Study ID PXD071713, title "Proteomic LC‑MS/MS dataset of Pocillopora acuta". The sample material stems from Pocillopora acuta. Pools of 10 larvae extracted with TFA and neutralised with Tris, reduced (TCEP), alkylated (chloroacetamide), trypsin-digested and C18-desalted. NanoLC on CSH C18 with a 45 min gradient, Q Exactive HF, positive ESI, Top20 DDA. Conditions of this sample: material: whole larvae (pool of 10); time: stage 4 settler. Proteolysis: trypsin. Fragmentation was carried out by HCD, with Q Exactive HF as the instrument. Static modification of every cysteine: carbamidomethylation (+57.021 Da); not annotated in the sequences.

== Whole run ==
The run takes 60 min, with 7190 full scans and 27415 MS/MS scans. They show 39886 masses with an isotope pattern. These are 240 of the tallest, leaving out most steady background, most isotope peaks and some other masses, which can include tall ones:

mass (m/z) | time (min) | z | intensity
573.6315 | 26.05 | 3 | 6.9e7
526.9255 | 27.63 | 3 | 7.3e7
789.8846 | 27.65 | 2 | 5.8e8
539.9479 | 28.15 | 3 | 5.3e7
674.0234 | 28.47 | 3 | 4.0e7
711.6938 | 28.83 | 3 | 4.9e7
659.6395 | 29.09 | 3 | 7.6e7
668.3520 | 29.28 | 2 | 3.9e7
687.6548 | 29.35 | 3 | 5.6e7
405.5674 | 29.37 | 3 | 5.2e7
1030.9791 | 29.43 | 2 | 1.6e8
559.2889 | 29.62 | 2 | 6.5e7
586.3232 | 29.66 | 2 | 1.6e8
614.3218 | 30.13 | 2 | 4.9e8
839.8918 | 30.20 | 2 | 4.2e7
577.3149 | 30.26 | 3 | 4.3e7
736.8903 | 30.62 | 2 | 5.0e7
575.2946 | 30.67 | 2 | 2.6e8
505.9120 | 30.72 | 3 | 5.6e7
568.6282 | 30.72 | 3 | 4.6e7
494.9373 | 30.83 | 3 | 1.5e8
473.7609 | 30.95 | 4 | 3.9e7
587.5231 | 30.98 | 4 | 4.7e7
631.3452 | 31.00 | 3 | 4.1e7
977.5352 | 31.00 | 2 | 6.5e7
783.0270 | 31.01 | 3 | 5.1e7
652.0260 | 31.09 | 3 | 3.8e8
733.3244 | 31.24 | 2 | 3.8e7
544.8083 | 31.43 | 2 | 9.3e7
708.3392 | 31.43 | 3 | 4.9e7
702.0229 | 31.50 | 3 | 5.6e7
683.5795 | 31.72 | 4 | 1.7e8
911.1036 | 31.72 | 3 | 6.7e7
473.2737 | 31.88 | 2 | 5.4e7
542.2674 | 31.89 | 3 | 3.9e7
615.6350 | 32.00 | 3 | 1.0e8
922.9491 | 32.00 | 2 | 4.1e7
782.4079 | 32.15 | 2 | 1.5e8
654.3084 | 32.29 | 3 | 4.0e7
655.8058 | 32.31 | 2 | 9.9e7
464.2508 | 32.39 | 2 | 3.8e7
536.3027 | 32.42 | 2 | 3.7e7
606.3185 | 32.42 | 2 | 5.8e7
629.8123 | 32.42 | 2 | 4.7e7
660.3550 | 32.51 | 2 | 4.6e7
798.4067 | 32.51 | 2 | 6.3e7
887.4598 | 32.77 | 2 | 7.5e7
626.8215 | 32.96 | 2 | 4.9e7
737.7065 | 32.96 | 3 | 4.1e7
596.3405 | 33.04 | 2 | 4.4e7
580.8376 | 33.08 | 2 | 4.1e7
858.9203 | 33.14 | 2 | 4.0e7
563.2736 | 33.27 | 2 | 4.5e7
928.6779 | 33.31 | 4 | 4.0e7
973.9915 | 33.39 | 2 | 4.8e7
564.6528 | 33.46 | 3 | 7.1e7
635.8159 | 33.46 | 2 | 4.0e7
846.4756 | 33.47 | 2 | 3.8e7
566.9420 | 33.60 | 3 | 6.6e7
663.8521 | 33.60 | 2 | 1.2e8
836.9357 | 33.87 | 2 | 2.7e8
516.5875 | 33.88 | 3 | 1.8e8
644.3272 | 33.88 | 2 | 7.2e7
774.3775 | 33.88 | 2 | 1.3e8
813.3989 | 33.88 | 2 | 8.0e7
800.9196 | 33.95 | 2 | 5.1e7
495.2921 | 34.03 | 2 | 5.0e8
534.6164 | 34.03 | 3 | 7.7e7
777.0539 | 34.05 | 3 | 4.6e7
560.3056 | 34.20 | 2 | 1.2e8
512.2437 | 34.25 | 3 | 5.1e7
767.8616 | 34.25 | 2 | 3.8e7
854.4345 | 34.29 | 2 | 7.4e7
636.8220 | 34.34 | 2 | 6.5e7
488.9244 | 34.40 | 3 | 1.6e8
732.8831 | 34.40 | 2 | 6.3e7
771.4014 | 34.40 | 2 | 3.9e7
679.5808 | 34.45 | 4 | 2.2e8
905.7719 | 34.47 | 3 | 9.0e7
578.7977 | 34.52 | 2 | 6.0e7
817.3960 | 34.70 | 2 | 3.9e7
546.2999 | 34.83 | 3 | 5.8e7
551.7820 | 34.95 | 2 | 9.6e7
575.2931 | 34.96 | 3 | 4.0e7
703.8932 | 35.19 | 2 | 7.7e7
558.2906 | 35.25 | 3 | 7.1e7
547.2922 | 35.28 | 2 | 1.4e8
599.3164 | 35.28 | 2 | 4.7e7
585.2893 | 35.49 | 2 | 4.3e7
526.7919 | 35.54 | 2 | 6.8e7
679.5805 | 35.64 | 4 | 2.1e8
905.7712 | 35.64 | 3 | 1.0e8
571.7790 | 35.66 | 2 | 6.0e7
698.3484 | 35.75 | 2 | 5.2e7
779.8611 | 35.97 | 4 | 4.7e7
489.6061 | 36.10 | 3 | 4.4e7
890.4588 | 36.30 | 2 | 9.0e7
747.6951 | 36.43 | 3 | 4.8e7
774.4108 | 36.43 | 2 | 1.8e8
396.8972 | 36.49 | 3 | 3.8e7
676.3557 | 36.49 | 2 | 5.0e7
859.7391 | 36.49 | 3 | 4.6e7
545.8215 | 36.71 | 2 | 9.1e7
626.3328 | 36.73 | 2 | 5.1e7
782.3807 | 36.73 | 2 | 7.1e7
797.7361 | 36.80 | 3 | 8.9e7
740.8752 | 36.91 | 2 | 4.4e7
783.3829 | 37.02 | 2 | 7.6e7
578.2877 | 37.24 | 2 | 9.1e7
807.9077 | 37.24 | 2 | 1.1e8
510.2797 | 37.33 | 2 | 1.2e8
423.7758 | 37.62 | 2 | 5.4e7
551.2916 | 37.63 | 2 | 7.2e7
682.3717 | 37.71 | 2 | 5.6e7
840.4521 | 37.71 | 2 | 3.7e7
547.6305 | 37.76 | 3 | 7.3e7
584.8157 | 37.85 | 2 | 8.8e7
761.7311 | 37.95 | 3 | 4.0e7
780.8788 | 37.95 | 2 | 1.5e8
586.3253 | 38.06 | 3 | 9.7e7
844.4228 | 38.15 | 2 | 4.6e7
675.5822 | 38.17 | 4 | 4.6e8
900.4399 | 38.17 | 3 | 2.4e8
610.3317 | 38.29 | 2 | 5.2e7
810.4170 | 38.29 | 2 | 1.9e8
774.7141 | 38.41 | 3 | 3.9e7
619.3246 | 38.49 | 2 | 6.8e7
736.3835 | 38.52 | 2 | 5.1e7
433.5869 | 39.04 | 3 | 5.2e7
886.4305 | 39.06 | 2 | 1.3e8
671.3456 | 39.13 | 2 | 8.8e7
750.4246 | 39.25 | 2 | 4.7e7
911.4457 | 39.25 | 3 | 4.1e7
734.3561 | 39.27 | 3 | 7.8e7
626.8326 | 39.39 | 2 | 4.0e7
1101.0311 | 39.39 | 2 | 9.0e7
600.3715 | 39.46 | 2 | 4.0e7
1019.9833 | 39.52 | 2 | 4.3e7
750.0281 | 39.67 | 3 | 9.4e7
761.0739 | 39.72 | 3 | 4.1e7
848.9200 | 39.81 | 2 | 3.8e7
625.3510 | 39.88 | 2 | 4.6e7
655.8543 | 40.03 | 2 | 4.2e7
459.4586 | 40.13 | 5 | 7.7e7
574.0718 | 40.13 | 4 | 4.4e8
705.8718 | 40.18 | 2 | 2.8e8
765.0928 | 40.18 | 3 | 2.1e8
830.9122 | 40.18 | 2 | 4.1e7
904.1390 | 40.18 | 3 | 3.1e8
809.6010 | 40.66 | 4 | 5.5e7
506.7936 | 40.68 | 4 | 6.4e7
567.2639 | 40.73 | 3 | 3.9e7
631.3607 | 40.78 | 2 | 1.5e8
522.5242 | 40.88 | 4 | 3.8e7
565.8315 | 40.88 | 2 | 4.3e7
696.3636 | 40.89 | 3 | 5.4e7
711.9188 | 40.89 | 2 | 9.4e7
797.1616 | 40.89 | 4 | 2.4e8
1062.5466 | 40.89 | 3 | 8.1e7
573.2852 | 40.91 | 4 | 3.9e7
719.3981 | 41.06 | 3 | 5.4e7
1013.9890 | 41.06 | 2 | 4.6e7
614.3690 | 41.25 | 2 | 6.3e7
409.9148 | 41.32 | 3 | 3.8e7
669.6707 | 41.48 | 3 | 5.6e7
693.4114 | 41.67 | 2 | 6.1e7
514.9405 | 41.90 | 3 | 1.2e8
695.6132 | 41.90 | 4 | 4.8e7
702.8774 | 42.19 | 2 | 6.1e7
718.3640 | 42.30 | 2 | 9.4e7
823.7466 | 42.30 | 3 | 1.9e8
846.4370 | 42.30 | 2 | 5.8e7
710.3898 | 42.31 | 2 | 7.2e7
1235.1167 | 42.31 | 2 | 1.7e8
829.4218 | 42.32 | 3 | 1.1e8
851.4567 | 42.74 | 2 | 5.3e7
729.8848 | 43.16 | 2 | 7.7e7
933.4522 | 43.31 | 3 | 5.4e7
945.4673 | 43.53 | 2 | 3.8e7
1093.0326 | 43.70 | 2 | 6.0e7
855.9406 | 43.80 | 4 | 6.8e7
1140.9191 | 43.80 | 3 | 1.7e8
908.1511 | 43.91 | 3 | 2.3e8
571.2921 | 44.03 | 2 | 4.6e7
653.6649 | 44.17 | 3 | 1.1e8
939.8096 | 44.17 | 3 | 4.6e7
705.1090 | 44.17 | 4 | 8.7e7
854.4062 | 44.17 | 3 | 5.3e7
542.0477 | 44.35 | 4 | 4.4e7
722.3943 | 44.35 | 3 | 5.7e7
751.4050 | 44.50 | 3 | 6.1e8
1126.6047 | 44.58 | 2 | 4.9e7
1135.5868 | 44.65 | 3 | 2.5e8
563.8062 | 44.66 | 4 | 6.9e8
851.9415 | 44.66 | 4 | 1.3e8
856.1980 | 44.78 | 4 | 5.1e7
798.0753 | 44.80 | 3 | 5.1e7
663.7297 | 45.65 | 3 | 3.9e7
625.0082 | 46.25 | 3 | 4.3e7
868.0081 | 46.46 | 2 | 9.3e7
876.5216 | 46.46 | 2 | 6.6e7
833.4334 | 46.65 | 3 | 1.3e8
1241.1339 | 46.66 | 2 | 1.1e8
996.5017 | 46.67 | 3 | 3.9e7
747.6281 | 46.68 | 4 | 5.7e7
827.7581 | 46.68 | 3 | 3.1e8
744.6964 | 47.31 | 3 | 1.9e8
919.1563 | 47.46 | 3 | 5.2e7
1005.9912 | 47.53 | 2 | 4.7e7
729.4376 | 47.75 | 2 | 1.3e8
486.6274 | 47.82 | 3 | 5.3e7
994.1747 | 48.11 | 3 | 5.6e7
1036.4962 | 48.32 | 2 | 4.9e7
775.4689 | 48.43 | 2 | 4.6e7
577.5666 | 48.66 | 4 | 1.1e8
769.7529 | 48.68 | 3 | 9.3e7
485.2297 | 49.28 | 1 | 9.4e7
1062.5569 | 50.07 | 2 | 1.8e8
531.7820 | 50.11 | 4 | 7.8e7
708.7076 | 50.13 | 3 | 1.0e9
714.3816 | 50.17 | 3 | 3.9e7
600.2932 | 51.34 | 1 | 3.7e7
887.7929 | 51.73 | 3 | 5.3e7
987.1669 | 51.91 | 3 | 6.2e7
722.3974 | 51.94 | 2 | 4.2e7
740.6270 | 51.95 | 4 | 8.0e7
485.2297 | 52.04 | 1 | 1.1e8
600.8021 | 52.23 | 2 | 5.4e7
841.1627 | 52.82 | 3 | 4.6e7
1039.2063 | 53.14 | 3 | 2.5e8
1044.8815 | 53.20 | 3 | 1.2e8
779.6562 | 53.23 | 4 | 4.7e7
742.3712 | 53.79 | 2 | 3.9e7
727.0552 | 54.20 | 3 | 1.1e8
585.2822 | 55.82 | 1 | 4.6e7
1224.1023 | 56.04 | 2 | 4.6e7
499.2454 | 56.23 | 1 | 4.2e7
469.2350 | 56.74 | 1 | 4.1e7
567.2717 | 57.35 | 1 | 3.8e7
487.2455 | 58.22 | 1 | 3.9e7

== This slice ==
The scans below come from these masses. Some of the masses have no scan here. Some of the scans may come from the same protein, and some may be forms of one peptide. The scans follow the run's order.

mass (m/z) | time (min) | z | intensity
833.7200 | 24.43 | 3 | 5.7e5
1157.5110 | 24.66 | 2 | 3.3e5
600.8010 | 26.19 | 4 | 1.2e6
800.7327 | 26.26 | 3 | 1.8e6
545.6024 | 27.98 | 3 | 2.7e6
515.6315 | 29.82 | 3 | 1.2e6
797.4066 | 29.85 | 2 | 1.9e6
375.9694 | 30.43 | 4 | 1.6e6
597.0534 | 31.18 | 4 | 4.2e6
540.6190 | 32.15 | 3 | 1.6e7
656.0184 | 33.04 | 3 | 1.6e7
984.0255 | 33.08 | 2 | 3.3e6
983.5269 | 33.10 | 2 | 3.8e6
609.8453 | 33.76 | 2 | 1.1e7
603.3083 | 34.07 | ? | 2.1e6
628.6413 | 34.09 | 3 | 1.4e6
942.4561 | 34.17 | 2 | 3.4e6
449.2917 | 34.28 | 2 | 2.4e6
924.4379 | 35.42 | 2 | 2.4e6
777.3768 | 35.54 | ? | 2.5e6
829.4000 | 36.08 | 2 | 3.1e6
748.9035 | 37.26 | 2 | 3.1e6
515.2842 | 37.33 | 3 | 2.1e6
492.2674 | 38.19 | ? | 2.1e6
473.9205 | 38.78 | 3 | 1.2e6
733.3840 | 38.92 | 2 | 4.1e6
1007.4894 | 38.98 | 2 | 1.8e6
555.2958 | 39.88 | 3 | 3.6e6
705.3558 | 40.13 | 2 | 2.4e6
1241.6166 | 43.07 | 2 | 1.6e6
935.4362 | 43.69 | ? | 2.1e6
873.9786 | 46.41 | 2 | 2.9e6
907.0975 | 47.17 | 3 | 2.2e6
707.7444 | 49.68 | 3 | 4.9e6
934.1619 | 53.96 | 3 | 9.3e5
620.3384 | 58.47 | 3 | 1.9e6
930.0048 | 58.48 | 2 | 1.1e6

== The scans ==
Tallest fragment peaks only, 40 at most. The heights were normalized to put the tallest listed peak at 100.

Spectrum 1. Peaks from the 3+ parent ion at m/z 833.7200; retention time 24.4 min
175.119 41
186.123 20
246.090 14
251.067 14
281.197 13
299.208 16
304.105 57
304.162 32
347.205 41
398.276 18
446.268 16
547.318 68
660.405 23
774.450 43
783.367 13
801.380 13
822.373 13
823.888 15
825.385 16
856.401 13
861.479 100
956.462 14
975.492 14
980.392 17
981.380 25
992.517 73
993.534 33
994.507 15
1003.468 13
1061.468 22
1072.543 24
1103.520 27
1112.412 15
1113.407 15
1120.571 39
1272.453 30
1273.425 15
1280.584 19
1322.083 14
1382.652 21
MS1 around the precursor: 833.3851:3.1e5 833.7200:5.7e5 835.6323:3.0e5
Top hit: GKLVEAEDNM[Oxidation]NCQMSNITVTAR via the M+2 peak
Confidence: probable, 90%
Alternative assignments: GKLVEAEDNM[Oxidation]N[Deamidated]CQMSNITVTAR via the M+1 peak [unlikely, 5%]
The 1 Da shift has two readings: isotope or deamidation.
Protein: Small nuclear ribonucleoprotein Sm D3 (pdam_00022583, A0A3M6TJS5, Pocillopora damicornis)
Marked peaks for the leading candidate:
175.119 y1
186.123 b2
281.197 b3-H2O
299.208 b3
347.205 y3
398.276 b4
446.268 y4
547.318 y5
660.405 y6
774.450 y7
825.385 b8-NH3
861.479 y8
956.462 b9
975.492 y9-NH3
992.517 y9
1103.520 b10
1120.571 y10
1280.584 y11

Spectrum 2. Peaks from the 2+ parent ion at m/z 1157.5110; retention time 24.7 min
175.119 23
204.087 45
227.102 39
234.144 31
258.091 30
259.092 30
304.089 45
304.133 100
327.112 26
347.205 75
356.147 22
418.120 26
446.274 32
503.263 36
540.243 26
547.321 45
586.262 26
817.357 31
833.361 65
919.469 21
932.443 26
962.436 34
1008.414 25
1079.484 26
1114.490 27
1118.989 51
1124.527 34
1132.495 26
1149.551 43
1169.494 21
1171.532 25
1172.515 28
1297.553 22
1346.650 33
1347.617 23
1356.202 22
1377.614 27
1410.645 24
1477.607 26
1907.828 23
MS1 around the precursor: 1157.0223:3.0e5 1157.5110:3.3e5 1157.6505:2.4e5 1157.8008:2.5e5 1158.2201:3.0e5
Top hit: LVEAEDN[Deamidated]MNCQM[Oxidation]SNITVTAR via the M+1 peak
Confidence: likely, 70%
Alternative assignments: LVEAEDNMNCQM[Oxidation]SNITVTAR via the M+2 peak [unlikely, 10%]
The 1 Da shift has two readings: isotope or deamidation.
Protein: Small nuclear ribonucleoprotein Sm D3 (pdam_00022583, A0A3M6TJS5, Pocillopora damicornis), if the peptide is right
Marked peaks for the leading candidate:
175.119 y1
347.205 y3
446.274 y4
547.321 y5
1346.650 y12-CH4SO
1410.645 y12
1907.828 y17-CH4SO

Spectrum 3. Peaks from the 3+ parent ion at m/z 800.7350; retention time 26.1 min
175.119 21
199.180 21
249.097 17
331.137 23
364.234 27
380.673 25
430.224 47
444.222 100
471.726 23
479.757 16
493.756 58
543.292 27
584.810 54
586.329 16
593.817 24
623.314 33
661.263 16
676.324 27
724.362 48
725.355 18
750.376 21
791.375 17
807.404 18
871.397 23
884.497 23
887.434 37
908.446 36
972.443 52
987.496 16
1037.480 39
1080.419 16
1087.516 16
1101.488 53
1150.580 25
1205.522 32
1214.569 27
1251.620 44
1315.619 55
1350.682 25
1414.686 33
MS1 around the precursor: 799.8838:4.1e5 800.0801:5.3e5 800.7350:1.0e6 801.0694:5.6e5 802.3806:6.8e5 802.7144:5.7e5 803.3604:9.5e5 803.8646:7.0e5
Top hit: ILHEAEGHVVTLETM[Oxidation]TGEVYR
Confidence: confident, 99%
Protein: Small nuclear ribonucleoprotein Sm D3 (pdam_00022583, A0A3M6TJS5, Pocillopora damicornis)
Marked peaks:
175.119 y1
199.180 a2
364.234 b3
444.222 b8^2+
493.756 b9^2+
543.292 b10^2+
584.810 b11-H2O^2+
593.817 b11^2+
623.314 y5
724.362 y6
750.376 b7
807.404 y7-CH4SO
871.397 y7
887.434 b8
908.446 y8-CH4SO
972.443 y8
1087.516 y19^2+
1101.488 y9
1150.580 y10-CH4SO
1214.569 y10
1251.620 y11-CH4SO
1315.619 y11
1350.682 y12-CH4SO
1414.686 y12

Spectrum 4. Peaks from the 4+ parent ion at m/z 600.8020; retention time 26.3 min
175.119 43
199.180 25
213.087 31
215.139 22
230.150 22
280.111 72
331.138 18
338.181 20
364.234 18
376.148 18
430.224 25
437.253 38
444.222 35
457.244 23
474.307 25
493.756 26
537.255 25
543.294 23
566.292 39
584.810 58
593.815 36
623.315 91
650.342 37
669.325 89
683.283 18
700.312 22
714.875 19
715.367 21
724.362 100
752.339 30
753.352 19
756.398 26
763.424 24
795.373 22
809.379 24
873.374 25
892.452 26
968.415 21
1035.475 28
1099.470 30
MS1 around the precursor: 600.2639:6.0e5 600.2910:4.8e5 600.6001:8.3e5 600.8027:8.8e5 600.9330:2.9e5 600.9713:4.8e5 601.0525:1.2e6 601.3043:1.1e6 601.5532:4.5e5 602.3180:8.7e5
Same neutral mass as scan 3, in a different charge state and at about the same time. Recurring here: that scan's b3, b8^2+, b9^2+, b10^2+, b11^2+, y1, y5 and y6.
Top hit: ILHEAEGHVVTLETM[Oxidation]TGEVYR
Confidence: confident, 99%
Protein: Small nuclear ribonucleoprotein Sm D3 (pdam_00022583, A0A3M6TJS5, Pocillopora damicornis)
Marked peaks:
175.119 y1
199.180 a2
215.139 internal TL
338.181 y2
364.234 b3
437.253 y3
444.222 b8^2+
493.756 b9^2+
543.294 b10^2+
566.292 y4
584.810 b11-H2O^2+
593.815 b11^2+
623.315 y5
714.875 b13^2+
724.362 y6
756.398 b14-H2O^2+

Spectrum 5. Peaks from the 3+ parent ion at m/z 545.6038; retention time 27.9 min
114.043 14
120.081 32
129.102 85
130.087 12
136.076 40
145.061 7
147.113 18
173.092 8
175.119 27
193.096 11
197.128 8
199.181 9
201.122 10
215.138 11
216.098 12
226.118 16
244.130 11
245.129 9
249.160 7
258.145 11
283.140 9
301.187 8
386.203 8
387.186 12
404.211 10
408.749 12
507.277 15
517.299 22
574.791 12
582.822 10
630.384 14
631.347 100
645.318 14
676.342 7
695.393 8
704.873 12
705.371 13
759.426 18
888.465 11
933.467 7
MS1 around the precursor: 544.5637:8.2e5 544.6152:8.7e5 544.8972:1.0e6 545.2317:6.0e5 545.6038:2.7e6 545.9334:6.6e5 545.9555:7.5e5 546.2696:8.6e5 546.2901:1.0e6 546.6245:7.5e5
Top hit: EKMDATAEELLQEK
Confidence: confident, 99%
Protein: Malate dehydrogenase (pdam_00002817, A0A3M6U9A5, Pocillopora damicornis)
Marked peaks:
129.102 y1-H2O
130.087 y1-NH3
147.113 y1
258.145 b2
386.203 y3-H2O
387.186 y3-NH3
404.211 y3
517.299 y4
630.384 y5
759.426 y6
888.465 y7

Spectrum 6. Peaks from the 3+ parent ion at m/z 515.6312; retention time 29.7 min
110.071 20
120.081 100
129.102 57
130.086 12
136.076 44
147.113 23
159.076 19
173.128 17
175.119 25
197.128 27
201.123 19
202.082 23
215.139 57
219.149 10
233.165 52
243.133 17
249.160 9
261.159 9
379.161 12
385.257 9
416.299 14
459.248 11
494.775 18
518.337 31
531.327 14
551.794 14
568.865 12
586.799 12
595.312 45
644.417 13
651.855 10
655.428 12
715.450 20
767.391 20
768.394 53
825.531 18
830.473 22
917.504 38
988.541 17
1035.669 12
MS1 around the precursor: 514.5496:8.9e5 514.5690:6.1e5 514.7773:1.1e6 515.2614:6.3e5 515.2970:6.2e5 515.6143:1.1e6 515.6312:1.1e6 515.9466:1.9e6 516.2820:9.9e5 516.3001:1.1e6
Top hit: TGSYTPLGLAAKPLR
Confidence: confident, 99%
Protein: VWFA domain-containing protein (pdam_00007354, A0A3M6V5R7, Pocillopora damicornis)
Marked peaks:
136.076 Imm-Y
159.076 b2
175.119 y1
385.257 y3
518.337 y10^2+
568.865 y11^2+
655.428 y6
825.531 y8
1035.669 y10

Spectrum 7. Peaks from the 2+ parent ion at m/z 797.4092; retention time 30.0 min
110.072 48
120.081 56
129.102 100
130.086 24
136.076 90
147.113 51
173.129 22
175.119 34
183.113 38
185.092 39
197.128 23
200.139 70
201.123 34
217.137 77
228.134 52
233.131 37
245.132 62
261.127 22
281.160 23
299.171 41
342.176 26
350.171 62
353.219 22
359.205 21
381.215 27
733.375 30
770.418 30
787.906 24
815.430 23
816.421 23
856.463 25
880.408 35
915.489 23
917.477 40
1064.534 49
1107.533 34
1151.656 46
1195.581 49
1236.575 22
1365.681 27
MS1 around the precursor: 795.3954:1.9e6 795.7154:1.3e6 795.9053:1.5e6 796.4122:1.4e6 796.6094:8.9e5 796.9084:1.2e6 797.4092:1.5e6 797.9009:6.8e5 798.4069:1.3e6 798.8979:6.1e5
Top hit: QVAVMFNQQESALK via the M+1 peak
Confidence: probable, 90%
Protein: Isoleucine--tRNA ligase, cytoplasmic (PMEA_00005565, A0AAU9WH07, Pocillopora meandrina)
Marked peaks:
120.081 Imm-F
129.102 y1-H2O
130.086 y1-NH3
147.113 y1
200.139 a2
228.134 b2
281.160 b3-H2O
299.171 b3
381.215 b4-NH3
787.906 p-H2O^2+
1064.534 y9
1195.581 y10
1365.681 y12

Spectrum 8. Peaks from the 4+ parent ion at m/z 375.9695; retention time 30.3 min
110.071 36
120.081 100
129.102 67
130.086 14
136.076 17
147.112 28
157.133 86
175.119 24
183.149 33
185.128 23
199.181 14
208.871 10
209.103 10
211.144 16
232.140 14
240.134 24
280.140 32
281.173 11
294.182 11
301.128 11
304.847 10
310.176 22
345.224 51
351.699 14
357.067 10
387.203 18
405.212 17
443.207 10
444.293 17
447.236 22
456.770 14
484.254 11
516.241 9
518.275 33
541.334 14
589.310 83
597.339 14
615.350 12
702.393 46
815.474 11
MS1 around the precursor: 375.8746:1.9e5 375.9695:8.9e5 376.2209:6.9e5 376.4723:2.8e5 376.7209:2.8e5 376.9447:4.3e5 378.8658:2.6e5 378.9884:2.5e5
Top hit: ALEKFPLLAAHYK
Confidence: confident, 99%
Protein: Glutathione transferase (PMEA_00020784, A0AAU9XD61, Pocillopora meandrina)
Marked peaks:
110.071 Imm-H
120.081 Imm-F
129.102 y1-H2O
130.086 y1-NH3
136.076 Imm-Y
147.112 y1
157.133 a2
183.149 internal PL-CO
185.128 b2
209.103 internal AH
211.144 internal PL
280.140 internal AAH
301.128 internal HY
304.847 y8^3+
310.176 y2
351.699 y6^2+
387.203 internal EKF-H2O
405.212 internal EKF
447.236 y3
456.770 y8^2+
518.275 y4
589.310 y5
702.393 y6
815.474 y7

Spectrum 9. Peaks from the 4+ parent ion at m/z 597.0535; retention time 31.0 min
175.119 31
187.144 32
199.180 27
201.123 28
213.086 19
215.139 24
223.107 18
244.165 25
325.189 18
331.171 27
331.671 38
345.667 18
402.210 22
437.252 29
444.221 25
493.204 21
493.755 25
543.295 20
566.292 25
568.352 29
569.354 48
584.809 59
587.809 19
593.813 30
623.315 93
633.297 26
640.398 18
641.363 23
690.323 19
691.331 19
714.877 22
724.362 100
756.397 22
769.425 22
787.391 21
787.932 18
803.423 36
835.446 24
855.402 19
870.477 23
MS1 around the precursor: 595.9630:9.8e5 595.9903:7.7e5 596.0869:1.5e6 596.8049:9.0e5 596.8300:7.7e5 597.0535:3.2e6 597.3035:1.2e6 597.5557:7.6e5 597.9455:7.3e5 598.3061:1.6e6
Top hit: ILHEAEGHVVTLETMTGEVYR via the M+1 peak
Confidence: confident, 99%
Protein: Small nuclear ribonucleoprotein Sm D3 (pdam_00022583, A0A3M6TJS5, Pocillopora damicornis)
Marked peaks:
175.119 y1
187.144 internal TL-CO
199.180 a2
201.123 internal VT
215.139 internal TL
437.252 y3
444.221 b8^2+
493.755 b9^2+
543.295 b10^2+
566.292 y4
584.809 b11-H2O^2+
593.813 b11^2+
623.315 y5
691.331 y12-NH3^2+
714.877 b13^2+
724.362 y6
756.397 b14-H2O^2+
855.402 y7

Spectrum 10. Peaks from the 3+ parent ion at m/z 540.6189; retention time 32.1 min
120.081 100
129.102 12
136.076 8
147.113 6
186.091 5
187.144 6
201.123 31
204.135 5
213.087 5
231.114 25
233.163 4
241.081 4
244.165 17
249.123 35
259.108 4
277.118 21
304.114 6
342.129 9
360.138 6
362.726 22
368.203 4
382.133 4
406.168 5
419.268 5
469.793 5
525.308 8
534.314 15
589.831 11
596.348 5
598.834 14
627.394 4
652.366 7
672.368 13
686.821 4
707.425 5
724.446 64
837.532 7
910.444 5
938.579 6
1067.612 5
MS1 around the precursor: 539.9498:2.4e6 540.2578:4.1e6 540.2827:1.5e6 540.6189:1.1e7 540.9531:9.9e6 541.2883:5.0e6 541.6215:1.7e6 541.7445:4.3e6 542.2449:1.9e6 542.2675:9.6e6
Top hit: EFFEETLPNRLPK
Confidence: confident, 99%
Protein: Glutathione transferase (PMEA_00020784, A0AAU9XD61, Pocillopora meandrina)
Marked peaks:
120.081 Imm-F
129.102 y1-H2O
147.113 y1
244.165 y2
249.123 a2
259.108 b2-H2O
277.118 b2
342.129 internal EET-H2O
360.138 internal EET
362.726 y6^2+
368.203 internal PNR
419.268 y7^2+
469.793 y8^2+
525.308 y9-H2O^2+
534.314 y9^2+
589.831 y10-H2O^2+
598.834 y10^2+
627.394 y5
672.368 y11^2+
707.425 y6-NH3
724.446 y6
837.532 y7
938.579 y8
1067.612 y9

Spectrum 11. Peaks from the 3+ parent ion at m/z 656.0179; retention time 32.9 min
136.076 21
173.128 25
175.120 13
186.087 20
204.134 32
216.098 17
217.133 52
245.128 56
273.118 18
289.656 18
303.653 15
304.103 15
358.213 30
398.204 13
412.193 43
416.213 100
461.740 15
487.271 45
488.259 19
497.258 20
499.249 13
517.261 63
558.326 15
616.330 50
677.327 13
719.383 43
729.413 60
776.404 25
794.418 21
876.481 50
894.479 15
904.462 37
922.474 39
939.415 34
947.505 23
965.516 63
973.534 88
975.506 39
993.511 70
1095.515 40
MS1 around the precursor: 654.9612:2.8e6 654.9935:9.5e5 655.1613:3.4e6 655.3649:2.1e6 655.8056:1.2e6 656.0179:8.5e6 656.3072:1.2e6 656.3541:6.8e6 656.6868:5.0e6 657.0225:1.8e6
Top hit: ESGRPPLGQAPFLVTPDGK
Confidence: confident, 99%
Protein: Glutathione transferase (PMEA_00020784, A0AAU9XD61, Pocillopora meandrina)
Marked peaks:
186.087 internal GQ
204.134 y2
217.133 internal PF-CO
245.128 internal PF
303.653 b6-H2O^2+
358.213 internal PFL
398.204 y4-H2O
412.193 b4-H2O
416.213 y4
461.740 b9^2+
487.271 y9^2+
497.258 b10^2+
499.249 y5-H2O
517.261 y5
558.326 internal PFLVT
616.330 y6
719.383 b7-H2O
729.413 y7
776.404 b8-H2O
794.418 b8
876.481 y8
894.479 a9
904.462 b9-H2O
922.474 b9
965.516 a10
973.534 y9
975.506 b10-H2O
993.511 b10

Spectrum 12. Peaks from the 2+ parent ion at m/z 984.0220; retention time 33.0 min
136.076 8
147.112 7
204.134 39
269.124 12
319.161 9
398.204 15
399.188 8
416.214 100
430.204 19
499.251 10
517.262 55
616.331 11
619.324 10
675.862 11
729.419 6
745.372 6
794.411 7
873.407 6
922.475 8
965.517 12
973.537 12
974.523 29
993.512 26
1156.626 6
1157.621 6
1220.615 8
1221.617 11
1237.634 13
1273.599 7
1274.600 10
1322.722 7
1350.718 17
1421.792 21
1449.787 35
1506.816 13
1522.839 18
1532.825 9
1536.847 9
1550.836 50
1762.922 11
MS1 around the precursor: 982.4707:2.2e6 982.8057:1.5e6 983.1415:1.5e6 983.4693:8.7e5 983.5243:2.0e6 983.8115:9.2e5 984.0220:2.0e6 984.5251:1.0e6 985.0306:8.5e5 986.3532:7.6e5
Top hit: ESGRPPLGQAPFLVTPDGK via the M+1 peak
Confidence: confident, 98%
Protein: Glutathione transferase (PMEA_00020784, A0AAU9XD61, Pocillopora meandrina)
Marked peaks:
147.112 y1
204.134 y2
319.161 y3
398.204 y4-H2O
399.188 y4-NH3
416.214 y4
430.204 b4
499.251 y5-H2O
517.262 y5
616.331 y6
619.324 b12^2+
675.862 b13^2+
729.419 y7
794.411 b8
922.475 b9
965.517 a10
973.537 y9
974.523 p-H2O^2+
993.512 b10
1220.615 b12-NH3
1221.617 b12-NH3 M+1
1237.634 b12
1322.722 a13
1350.718 b13
1421.792 y14-H2O
1449.787 b14
1522.839 a15
1532.825 b15-H2O
1536.847 y15
1550.836 b15
1762.922 b17

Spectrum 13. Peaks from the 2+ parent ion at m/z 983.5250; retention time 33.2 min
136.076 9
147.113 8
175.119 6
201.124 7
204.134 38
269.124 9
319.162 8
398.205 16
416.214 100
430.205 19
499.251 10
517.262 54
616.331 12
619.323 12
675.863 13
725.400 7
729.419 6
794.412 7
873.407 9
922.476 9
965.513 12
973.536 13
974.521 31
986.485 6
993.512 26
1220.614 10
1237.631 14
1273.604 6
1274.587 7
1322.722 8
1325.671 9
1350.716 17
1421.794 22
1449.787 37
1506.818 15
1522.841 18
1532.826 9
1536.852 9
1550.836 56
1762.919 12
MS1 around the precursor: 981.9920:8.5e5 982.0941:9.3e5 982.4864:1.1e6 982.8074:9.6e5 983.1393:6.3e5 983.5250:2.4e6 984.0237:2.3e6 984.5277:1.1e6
The same neutral mass as scan 11, in a different charge state and at about the same time. The peaks in common include that scan's b9, b10, y2, y4, y5, y6, y7 and y9.
Top hit: ESGRPPLGQAPFLVTPDGK
Confidence: confident, 98%
Protein: Glutathione transferase (PMEA_00020784, A0AAU9XD61, Pocillopora meandrina)
Marked peaks:
147.113 y1
201.124 internal VT
204.134 y2
319.162 y3
398.205 y4-H2O
416.214 y4
430.205 b4
499.251 y5-H2O
517.262 y5
616.331 y6
619.323 b12^2+
675.863 b13^2+
725.400 b14^2+
729.419 y7
794.412 b8
922.476 b9
965.513 a10
973.536 y9
974.521 p-H2O^2+
993.512 b10
1220.614 b12-NH3
1237.631 b12
1322.722 a13
1350.716 b13
1421.794 a14
1449.787 b14
1522.841 a15
1532.826 b15-H2O
1536.852 y15
1550.836 b15
1762.919 b17

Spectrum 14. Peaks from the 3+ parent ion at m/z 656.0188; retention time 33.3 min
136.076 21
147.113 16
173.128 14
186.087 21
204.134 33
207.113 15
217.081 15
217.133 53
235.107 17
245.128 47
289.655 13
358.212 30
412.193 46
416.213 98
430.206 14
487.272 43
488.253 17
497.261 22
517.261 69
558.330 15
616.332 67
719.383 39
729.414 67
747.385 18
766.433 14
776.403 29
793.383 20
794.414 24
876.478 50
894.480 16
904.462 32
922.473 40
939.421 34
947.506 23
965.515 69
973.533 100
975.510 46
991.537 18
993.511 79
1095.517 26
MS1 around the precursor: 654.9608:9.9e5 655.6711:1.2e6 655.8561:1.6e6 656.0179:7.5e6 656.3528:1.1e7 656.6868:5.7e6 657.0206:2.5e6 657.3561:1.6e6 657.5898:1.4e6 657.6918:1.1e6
The same neutral mass as scan 13, at another charge and at about the same time. The peaks in common include scan 13's b10, y1, y2, y4, y5, y6, y7 and y9.
Top hit: ESGRPPLGQAPFLVTPDGK
Confidence: confident, 99%
Protein: Glutathione transferase (PMEA_00020784, A0AAU9XD61, Pocillopora meandrina)
Marked peaks:
147.113 y1
186.087 internal GQ
204.134 y2
217.081 b2
217.133 internal PF-CO
245.128 internal PF
358.212 internal PFL
412.193 b4-H2O
416.213 y4
430.206 b4
487.272 y9^2+
488.253 b10-H2O^2+
497.261 b10^2+
517.261 y5
558.330 internal PFLVT
616.332 y6
719.383 b7-H2O
729.414 y7
776.403 b8-H2O
794.414 b8
876.478 y8
894.480 a9
904.462 b9-H2O
922.473 b9
965.515 a10
973.533 y9
975.510 b10-H2O
993.511 b10

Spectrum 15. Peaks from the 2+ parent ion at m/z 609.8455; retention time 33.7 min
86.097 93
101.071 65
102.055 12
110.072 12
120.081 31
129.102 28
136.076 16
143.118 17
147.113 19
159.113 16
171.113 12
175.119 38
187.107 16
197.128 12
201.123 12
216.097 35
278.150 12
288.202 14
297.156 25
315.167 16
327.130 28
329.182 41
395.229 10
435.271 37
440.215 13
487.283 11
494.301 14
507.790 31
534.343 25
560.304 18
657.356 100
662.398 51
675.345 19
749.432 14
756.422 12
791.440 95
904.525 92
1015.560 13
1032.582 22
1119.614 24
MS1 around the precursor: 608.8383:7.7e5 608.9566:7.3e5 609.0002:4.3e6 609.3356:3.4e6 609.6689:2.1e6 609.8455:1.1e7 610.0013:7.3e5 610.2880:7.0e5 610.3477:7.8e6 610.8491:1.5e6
Top hit: VSQLEQVFIR
Confidence: confident, 99%
Protein: Small nuclear ribonucleoprotein Sm D3 (pdam_00022583, A0A3M6TJS5, Pocillopora damicornis)
Marked peaks:
86.097 Imm-L/I
101.071 Imm-Q
102.055 Imm-E
120.081 Imm-F
159.113 a2
175.119 y1
187.107 b2
216.097 internal SQ
288.202 y2
297.156 b3-H2O
315.167 b3
329.182 internal SQL
435.271 y3
507.790 y8-H2O^2+
534.343 y4
662.398 y5
791.440 y6
904.525 y7
1015.560 y8-NH3
1032.582 y8
1119.614 y9

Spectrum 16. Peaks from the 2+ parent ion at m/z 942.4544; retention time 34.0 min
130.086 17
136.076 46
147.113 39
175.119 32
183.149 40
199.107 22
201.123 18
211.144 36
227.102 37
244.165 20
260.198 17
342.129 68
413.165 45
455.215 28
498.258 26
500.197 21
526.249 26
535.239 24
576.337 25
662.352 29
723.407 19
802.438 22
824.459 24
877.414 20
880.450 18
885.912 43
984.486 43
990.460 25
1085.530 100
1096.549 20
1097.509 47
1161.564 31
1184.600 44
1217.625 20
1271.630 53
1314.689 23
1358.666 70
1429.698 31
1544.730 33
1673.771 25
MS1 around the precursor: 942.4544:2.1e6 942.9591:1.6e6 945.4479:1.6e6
Top hit: LPEDASSVTCTFTNTLK
Confidence: confident, 99%
Protein: Coatomer subunit gamma (PMEA_00027242, A0AAU9XRG4, Pocillopora meandrina)
Marked peaks:
130.086 y1-NH3
147.113 y1
183.149 a2
199.107 internal PE-CO
201.123 internal VT
211.144 b2
227.102 internal PE
260.198 y2
342.129 internal PED
413.165 internal PEDA
455.215 b4
498.258 a5
500.197 internal PEDAS
526.249 b5
576.337 y5
723.407 y6
824.459 y7
877.414 y16-NH3^2+
885.912 y16^2+
984.486 y8
1085.530 y9
1184.600 y10
1271.630 y11
1358.666 y12
1429.698 y13
1544.730 y14
1673.771 y15

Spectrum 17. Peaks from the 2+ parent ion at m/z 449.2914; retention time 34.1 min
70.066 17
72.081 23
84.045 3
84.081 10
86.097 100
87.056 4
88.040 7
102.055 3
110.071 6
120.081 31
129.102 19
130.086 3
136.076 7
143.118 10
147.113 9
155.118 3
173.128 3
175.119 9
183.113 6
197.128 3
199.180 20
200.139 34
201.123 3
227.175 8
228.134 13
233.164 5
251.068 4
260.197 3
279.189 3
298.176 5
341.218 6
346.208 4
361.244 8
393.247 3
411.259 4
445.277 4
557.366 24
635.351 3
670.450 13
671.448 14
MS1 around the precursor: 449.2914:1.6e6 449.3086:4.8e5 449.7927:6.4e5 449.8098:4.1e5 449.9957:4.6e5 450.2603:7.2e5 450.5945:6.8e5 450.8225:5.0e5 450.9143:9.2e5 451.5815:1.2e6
Top hit: NLLPVTLK
Confidence: confident, 98%
Protein: a variant or close relative of protein-glutamine gamma-glutamyltransferase (PMEA_00035050, A0AAU9WAX3, Pocillopora meandrina)
Marked peaks:
70.066 Imm-P
72.081 Imm-V
84.081 Imm-K-NH3
86.097 Imm-L/I
87.056 a1
129.102 y1-H2O
130.086 y1-NH3
147.113 y1
173.128 internal VT-CO
183.113 internal VT-H2O
197.128 internal PV
199.180 internal LL-CO
200.139 a2
201.123 internal VT
227.175 internal LL
228.134 b2
260.197 y2
279.189 y5^2+
298.176 internal PVT
341.218 b3
361.244 y3
411.259 internal LPVT
557.366 y5
670.450 y6

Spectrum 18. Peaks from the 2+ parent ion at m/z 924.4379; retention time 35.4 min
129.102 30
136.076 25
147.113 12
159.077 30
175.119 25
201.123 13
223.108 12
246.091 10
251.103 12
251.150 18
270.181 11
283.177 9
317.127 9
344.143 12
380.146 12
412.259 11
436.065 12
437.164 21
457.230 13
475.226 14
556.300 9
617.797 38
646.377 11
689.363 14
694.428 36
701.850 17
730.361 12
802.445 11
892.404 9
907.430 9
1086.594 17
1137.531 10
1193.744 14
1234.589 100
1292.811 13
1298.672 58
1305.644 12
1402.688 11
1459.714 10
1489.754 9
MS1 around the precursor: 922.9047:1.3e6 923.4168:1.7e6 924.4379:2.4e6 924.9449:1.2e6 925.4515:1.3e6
Top hit: MNAPSIPPENFTCLTR
Confidence: probable, 90%
Protein: Malate dehydrogenase (pdam_00002817, A0A3M6U9A5, Pocillopora damicornis)
Marked peaks:
175.119 y1
246.091 b2
317.127 b3
617.797 y10^2+
1137.531 y9
1234.589 y10

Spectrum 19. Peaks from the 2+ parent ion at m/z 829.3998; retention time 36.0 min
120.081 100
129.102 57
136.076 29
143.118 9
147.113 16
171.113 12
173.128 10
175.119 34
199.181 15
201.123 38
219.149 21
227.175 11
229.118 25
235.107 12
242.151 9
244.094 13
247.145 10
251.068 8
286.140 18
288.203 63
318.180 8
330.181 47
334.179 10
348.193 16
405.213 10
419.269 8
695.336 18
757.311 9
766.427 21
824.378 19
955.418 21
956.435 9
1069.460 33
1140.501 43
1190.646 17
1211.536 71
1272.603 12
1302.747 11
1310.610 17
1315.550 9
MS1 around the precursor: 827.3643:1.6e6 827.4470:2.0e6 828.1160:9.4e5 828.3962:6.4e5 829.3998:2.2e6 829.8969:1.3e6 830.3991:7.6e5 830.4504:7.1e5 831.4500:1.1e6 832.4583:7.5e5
Top hit: LSFVAANMEYEDIR
Confidence: confident, 99%
Protein: Glutathione transferase (PMEA_00020784, A0AAU9XD61, Pocillopora meandrina)
Marked peaks:
120.081 Imm-F
136.076 Imm-Y
143.118 internal VA-CO
171.113 internal VA
173.128 a2
175.119 y1
201.123 b2
219.149 internal FV-CO
229.118 internal DI
235.107 internal SF
242.151 internal VAA
247.145 internal FV
288.203 y2
318.180 internal FVA
330.181 b3-H2O
334.179 internal SFV
348.193 b3
405.213 internal SFVA
695.336 y5
824.378 y6
955.418 y7
1069.460 y8
1140.501 y9
1211.536 y10
1310.610 y11

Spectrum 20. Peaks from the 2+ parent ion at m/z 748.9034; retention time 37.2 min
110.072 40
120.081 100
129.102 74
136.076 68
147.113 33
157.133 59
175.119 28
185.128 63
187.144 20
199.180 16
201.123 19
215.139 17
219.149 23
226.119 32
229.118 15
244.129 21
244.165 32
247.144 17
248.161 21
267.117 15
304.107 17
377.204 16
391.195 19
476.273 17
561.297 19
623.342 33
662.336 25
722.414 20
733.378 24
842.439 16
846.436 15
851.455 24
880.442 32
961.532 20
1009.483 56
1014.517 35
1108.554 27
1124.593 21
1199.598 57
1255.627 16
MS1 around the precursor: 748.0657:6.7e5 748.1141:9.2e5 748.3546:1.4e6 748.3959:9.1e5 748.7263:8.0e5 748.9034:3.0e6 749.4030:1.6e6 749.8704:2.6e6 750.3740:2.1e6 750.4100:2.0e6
Top hit: ALIGQYEVFVETK
Confidence: confident, 99%
Protein: protein-glutamine gamma-glutamyltransferase (PMEA_00035050, A0AAU9WAX3, Pocillopora meandrina)
Marked peaks:
120.081 Imm-F
129.102 y1-H2O
136.076 Imm-Y
147.113 y1
157.133 a2
185.128 b2
201.123 internal EV-CO
219.149 internal VF-CO
229.118 internal EV
247.144 internal VF
248.161 y2
377.204 y3
476.273 y4
623.342 y5
722.414 y6
851.455 y7
1014.517 y8
1199.598 y10

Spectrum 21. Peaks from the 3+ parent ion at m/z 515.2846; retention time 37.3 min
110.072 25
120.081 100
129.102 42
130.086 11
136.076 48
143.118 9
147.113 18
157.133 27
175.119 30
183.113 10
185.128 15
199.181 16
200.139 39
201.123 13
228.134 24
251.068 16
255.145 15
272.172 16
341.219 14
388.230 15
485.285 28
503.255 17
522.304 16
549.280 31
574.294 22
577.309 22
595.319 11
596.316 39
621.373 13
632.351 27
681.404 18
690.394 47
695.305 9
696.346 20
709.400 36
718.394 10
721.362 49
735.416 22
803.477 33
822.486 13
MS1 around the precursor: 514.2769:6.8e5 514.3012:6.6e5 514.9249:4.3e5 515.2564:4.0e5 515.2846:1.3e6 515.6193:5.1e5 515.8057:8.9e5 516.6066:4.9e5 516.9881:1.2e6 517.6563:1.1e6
Top hit: VHATLVNIFGGIM[Oxidation]R
Confidence: probable, 90%
Protein: Succinate--CoA ligase [ADP-forming] subunit beta, mitochondrial (pdam_00015654, A0A3M6V0I6, Pocillopora damicornis)
Marked peaks:
110.072 Imm-H
120.081 Imm-F
175.119 y1
228.134 internal GGI
485.285 y5-CH4SO
522.304 b5
549.280 y5
621.373 b6
632.351 y6-CH4SO
696.346 y6
718.394 b7-NH3
735.416 b7
Likely interfering peptide: DRPINLLFADVNR/3 at m/z 514.95, with y3 388.230, y4 503.255, y5 574.294, b5 596.316, b6 709.400, y6 721.362, b7 822.486

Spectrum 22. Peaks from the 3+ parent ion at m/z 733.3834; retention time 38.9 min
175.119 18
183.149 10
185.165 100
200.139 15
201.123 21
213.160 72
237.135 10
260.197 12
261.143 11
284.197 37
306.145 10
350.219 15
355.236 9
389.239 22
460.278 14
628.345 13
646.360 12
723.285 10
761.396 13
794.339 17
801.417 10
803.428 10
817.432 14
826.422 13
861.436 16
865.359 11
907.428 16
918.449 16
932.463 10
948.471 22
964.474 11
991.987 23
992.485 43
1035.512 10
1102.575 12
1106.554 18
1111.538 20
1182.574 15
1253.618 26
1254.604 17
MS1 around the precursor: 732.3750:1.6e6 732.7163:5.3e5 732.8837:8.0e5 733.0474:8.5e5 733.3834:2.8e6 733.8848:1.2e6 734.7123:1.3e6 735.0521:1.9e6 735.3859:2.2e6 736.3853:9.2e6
Top hit: VLFDDNAEFRQPEVFQLK via the M+3 peak
Confidence: probable, 85%
Protein: Succinate--CoA ligase [ADP-forming] subunit beta, mitochondrial (pdam_00015654, A0A3M6V0I6, Pocillopora damicornis)
Marked peaks:
185.165 a2
213.160 b2
260.197 y2
646.360 y10^2+
803.428 y13^2+
918.449 y15^2+
991.987 y16^2+
992.485 y16^2+ M+1

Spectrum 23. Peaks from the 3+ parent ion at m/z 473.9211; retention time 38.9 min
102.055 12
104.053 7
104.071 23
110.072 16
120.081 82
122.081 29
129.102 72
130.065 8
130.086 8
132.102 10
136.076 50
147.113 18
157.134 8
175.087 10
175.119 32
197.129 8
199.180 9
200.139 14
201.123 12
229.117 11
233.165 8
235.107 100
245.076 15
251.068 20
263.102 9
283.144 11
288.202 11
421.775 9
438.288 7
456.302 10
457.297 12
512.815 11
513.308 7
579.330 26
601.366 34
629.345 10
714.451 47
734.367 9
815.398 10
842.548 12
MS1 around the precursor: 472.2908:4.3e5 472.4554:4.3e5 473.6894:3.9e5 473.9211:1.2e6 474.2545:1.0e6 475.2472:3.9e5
Top hit: DFDEAKLEALLR
Confidence: confident, 99%
Protein: RRM domain-containing protein (pdam_00017618, A0A3M6U7T0, Pocillopora damicornis)
Marked peaks:
102.055 Imm-E
120.081 Imm-F
175.119 y1
200.139 internal AK
235.107 a2
245.076 internal DE
263.102 b2
288.202 y2
421.775 y7^2+
457.297 y8^2+
512.815 y9-H2O^2+
513.308 y9-NH3^2+
579.330 y10^2+
601.366 y5
714.451 y6
842.548 y7

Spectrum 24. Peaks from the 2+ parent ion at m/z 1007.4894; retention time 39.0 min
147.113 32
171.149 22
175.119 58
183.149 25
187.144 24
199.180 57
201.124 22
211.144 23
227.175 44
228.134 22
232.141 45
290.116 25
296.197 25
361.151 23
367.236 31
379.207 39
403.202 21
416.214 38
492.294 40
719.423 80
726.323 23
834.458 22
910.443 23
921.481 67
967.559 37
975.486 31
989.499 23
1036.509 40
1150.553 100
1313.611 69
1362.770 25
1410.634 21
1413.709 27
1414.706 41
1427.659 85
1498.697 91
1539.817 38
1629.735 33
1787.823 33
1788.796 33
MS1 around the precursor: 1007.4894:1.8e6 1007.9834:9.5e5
Top hit: IISAMANYNDSDGGILFGR
Confidence: confident, 99%
Protein: protein-glutamine gamma-glutamyltransferase (PMEA_00035050, A0AAU9WAX3, Pocillopora meandrina)
Marked peaks:
175.119 y1
199.180 a2
201.124 internal IS
227.175 b2
228.134 internal GGI
232.141 y2
290.116 internal SAM
296.197 b3-H2O
367.236 b4-H2O
379.207 y3
403.202 internal ISAM
492.294 y4
719.423 y7
834.458 y8
921.481 y9
1036.509 y10
1150.553 y11
1313.611 y12
1410.634 y13-NH3
1427.659 y13
1498.697 y14
1629.735 y15
1787.823 y17

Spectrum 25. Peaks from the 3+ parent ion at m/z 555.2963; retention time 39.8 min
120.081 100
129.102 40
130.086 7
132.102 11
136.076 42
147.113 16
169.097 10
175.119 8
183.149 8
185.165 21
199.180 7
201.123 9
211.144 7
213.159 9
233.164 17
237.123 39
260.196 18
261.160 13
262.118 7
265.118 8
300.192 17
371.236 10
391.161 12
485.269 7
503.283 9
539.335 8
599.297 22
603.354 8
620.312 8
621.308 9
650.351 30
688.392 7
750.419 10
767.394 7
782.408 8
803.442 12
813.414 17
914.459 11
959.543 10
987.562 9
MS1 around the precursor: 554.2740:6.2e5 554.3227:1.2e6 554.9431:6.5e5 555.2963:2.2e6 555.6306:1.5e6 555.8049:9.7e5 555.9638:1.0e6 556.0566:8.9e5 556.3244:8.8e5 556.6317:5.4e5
Top hit: TYKPLFTYFQDLK
Confidence: confident, 99%
Protein: Isoleucine--tRNA ligase, cytoplasmic (PMEA_00005565, A0AAU9WH07, Pocillopora meandrina)
Marked peaks:
120.081 Imm-F
129.102 y1-H2O
130.086 y1-NH3
136.076 Imm-Y
147.113 y1
183.149 internal PL-CO
211.144 internal PL
233.164 internal LF-CO
237.123 a2
260.196 y2
261.160 internal LF
265.118 b2
391.161 internal FQD
485.269 y4-H2O
503.283 y4
603.354 b5
650.351 y5
750.419 b6
813.414 y6
914.459 y7

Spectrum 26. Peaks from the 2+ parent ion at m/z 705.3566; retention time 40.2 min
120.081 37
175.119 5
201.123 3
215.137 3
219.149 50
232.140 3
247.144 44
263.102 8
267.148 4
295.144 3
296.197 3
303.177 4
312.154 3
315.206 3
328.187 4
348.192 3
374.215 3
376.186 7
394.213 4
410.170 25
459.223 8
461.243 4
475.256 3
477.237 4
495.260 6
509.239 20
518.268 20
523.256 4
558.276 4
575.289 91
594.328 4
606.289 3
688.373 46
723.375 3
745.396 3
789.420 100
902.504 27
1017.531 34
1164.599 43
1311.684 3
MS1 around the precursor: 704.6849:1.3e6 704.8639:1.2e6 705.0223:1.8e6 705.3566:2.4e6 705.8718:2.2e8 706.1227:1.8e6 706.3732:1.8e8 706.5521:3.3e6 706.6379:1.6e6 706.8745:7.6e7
Top hit: KM[Oxidation]TQKGSGGSGAAGR via the M+1 peak
Confidence: possible, 55%
Protein: Small nuclear ribonucleoprotein Sm D3 (pdam_00022583, A0A3M6TJS5, Pocillopora damicornis), if the peptide is right
Marked peaks:
175.119 y1
232.140 y2
303.177 y3
374.215 y4
509.239 b11-H2O^2+
518.268 y6
558.276 y13-H2O^2+
575.289 y7

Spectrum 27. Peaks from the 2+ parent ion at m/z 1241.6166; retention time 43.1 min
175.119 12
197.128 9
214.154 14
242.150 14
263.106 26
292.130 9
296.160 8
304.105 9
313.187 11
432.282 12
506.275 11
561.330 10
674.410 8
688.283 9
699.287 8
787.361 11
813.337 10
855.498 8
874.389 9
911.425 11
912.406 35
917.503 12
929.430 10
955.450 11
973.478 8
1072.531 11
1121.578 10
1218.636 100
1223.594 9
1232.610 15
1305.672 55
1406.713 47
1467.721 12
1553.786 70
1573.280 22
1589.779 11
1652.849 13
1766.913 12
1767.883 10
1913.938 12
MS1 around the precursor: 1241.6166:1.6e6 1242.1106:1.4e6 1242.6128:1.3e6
Top hit: not identified

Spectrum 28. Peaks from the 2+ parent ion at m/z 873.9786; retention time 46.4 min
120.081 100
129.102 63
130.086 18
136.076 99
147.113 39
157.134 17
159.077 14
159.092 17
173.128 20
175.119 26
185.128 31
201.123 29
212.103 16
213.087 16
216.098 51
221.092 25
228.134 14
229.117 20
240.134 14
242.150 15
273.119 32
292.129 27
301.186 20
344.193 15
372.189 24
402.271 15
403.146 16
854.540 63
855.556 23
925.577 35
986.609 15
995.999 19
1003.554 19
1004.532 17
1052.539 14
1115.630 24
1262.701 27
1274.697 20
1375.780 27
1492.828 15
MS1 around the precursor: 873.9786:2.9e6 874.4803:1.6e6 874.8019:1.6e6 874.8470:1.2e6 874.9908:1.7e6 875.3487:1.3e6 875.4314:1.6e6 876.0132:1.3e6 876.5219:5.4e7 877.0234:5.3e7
Top hit: NTGVLFETDILQVGIK
Confidence: probable, 90%
Protein: AP-2 complex subunit alpha (PMEA_00025624, A0AAU9W1Q9, Pocillopora meandrina)
Marked peaks:
120.081 Imm-F
129.102 y1-H2O
130.086 y1-NH3
147.113 y1
216.098 b2
273.119 b3
344.193 a4
372.189 b4
1115.630 y10
1262.701 y11
1375.780 y12

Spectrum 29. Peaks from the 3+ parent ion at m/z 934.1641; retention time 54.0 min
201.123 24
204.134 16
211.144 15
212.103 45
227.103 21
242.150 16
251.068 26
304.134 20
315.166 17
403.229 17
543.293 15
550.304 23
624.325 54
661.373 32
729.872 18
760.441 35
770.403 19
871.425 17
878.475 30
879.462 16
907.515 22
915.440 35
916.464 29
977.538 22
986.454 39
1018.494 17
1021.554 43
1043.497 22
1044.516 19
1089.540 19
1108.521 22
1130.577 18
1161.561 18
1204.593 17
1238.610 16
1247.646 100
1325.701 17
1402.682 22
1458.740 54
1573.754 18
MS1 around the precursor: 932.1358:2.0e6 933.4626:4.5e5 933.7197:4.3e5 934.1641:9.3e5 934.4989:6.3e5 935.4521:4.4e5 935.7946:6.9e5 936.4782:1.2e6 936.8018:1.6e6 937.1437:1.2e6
Top hit: LVGFGVSLLQNVDPNPENFVCAGIIK
Confidence: probable, 90%
Protein: AP-2 complex subunit alpha (PMEA_00025624, A0AAU9W1Q9, Pocillopora meandrina)
Marked peaks:
242.150 internal AGI
624.325 y11^2+
661.373 y6
729.872 y13^2+
760.441 y7
907.515 y8
1021.554 y9
1247.646 y11
1325.701 b13-NH3
1458.740 y13
1573.754 y14

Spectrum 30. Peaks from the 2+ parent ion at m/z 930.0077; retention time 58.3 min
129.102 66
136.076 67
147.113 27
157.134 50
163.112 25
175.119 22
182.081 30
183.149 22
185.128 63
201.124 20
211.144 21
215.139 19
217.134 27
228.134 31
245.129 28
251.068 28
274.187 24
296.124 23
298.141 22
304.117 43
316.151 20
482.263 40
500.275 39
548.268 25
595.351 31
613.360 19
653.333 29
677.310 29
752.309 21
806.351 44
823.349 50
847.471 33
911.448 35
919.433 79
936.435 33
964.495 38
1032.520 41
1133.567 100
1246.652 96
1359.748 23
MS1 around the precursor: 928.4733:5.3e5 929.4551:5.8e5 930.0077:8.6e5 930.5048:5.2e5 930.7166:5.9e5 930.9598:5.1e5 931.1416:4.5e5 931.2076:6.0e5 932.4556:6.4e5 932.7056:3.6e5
Top hit: AIVDTIITIIEENSEAK
Confidence: confident, 99%
Protein: Coatomer subunit gamma (PMEA_00027242, A0AAU9XRG4, Pocillopora meandrina)
Marked peaks:
129.102 y1-H2O
147.113 y1
157.134 a2
185.128 b2
201.124 y2-NH3
215.139 internal TI
298.141 internal VDT-H2O
316.151 internal VDT
482.263 b5-H2O
500.275 b5
548.268 y5
595.351 b6-H2O
613.360 b6
677.310 y6
806.351 y7
919.433 y8
1032.520 y9
1133.567 y10
1246.652 y11
1359.748 y12

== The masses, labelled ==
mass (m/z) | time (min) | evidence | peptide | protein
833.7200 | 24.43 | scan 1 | GKLVEAEDNM[Oxidation]NCQMSNITVTAR via the M+2 peak | Small nuclear ribonucleoprotein Sm D3 (A0A3M6TJS5)
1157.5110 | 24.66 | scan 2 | LVEAEDN[Deamidated]MNCQM[Oxidation]SNITVTAR via the M+1 peak (uncertain) | Small nuclear ribonucleoprotein Sm D3 (A0A3M6TJS5), if the peptide is right
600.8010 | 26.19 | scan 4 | ILHEAEGHVVTLETM[Oxidation]TGEVYR | Small nuclear ribonucleoprotein Sm D3 (A0A3M6TJS5)
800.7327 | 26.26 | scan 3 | ILHEAEGHVVTLETM[Oxidation]TGEVYR | Small nuclear ribonucleoprotein Sm D3 (A0A3M6TJS5)
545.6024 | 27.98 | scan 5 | EKMDATAEELLQEK | Malate dehydrogenase (A0A3M6U9A5)
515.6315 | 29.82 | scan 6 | TGSYTPLGLAAKPLR | VWFA domain-containing protein (A0A3M6V5R7)
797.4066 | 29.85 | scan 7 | QVAVMFNQQESALK via the M+1 peak | Isoleucine--tRNA ligase, cytoplasmic (A0AAU9WH07)
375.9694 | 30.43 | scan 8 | ALEKFPLLAAHYK | Glutathione transferase (A0AAU9XD61)
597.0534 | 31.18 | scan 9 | ILHEAEGHVVTLETMTGEVYR via the M+1 peak | Small nuclear ribonucleoprotein Sm D3 (A0A3M6TJS5)
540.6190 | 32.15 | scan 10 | EFFEETLPNRLPK | Glutathione transferase (A0AAU9XD61)
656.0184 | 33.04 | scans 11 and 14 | ESGRPPLGQAPFLVTPDGK | Glutathione transferase (A0AAU9XD61)
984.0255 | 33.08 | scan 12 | ESGRPPLGQAPFLVTPDGK via the M+1 peak | Glutathione transferase (A0AAU9XD61)
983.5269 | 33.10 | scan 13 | ESGRPPLGQAPFLVTPDGK | Glutathione transferase (A0AAU9XD61)
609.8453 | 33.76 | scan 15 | VSQLEQVFIR | Small nuclear ribonucleoprotein Sm D3 (A0A3M6TJS5)
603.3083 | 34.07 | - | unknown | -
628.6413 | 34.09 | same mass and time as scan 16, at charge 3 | LPEDASSVTCTFTNTLK | Coatomer subunit gamma (A0AAU9XRG4)
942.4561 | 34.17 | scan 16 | LPEDASSVTCTFTNTLK | Coatomer subunit gamma (A0AAU9XRG4)
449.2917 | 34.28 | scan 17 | NLLPVTLK | a variant or close relative of protein-glutamine gamma-glutamyltransferase (A0AAU9WAX3)
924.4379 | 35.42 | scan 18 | MNAPSIPPENFTCLTR | Malate dehydrogenase (A0A3M6U9A5)
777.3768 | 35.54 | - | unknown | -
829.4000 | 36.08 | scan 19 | LSFVAANMEYEDIR | Glutathione transferase (A0AAU9XD61)
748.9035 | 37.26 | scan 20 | ALIGQYEVFVETK | protein-glutamine gamma-glutamyltransferase (A0AAU9WAX3)
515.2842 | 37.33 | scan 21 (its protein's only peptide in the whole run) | VHATLVNIFGGIM[Oxidation]R | Succinate--CoA ligase [ADP-forming] subunit beta, mitochondrial (A0A3M6V0I6) (rests on one peptide)
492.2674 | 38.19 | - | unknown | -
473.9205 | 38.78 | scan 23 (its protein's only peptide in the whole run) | DFDEAKLEALLR | RRM domain-containing protein (A0A3M6U7T0) (rests on one peptide)
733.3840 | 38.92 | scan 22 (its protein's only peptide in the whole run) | VLFDDNAEFRQPEVFQLK via the M+3 peak | Succinate--CoA ligase [ADP-forming] subunit beta, mitochondrial (A0A3M6V0I6) (rests on one peptide)
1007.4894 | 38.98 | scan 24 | IISAMANYNDSDGGILFGR | protein-glutamine gamma-glutamyltransferase (A0AAU9WAX3)
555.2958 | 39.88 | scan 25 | TYKPLFTYFQDLK | Isoleucine--tRNA ligase, cytoplasmic (A0AAU9WH07)
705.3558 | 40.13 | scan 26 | KM[Oxidation]TQKGSGGSGAAGR via the M+1 peak (uncertain) | Small nuclear ribonucleoprotein Sm D3 (A0A3M6TJS5), if the peptide is right
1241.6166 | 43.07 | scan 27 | unknown | -
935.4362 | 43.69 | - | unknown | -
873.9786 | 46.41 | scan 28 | NTGVLFETDILQVGIK | AP-2 complex subunit alpha (A0AAU9W1Q9)
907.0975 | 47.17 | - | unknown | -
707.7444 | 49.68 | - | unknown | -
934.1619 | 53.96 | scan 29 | LVGFGVSLLQNVDPNPENFVCAGIIK | AP-2 complex subunit alpha (A0AAU9W1Q9)
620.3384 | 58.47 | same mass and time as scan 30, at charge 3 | AIVDTIITIIEENSEAK | Coatomer subunit gamma (A0AAU9XRG4)
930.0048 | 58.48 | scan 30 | AIVDTIITIIEENSEAK | Coatomer subunit gamma (A0AAU9XRG4)

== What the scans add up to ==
- Scans 1, 3, 4, 9 and 15: 3 peptides of Small nuclear ribonucleoprotein Sm D3 (pdam_00022583, A0A3M6TJS5, Pocillopora damicornis). These scans cover residues 9-51 and 55-64 of its 172 residues. Scans 2 and 26 may belong here too.
- Scans 5 and 18: 2 peptides of Malate dehydrogenase (pdam_00002817, A0A3M6U9A5, Pocillopora damicornis). These scans cover residues 191-206 and 360-373 of its 381 residues.
- Scans 7 and 25: 2 peptides of Isoleucine--tRNA ligase, cytoplasmic (PMEA_00005565, A0AAU9WH07, Pocillopora meandrina). These scans cover residues 330-342 and 1163-1176 of its 1206 residues.
- Scans 8, 10, 11, 12, 13, 14 and 19: 4 peptides of Glutathione transferase (PMEA_00020784, A0AAU9XD61, Pocillopora meandrina). These scans cover residues 32-45, 56-74, 134-146 and 190-202 of its 222 residues.
- Scans 16 and 30: 2 peptides of Coatomer subunit gamma (PMEA_00027242, A0AAU9XRG4, Pocillopora meandrina). These scans cover residues 417-433 and 721-737 of its 882 residues.
- Scans 17, 20 and 24: 3 peptides of protein-glutamine gamma-glutamyltransferase (PMEA_00035050, A0AAU9WAX3, Pocillopora meandrina) or of its close relatives.
- Scans 21 and 22: 2 peptides of Succinate--CoA ligase [ADP-forming] subunit beta, mitochondrial (pdam_00015654, A0A3M6V0I6, Pocillopora damicornis). These scans cover residues 281-298 and 376-389 of its 469 residues.
- Scans 28 and 29: 2 peptides of AP-2 complex subunit alpha (PMEA_00025624, A0AAU9W1Q9, Pocillopora meandrina). These scans cover residues 721-736 and 878-903 of its 947 residues.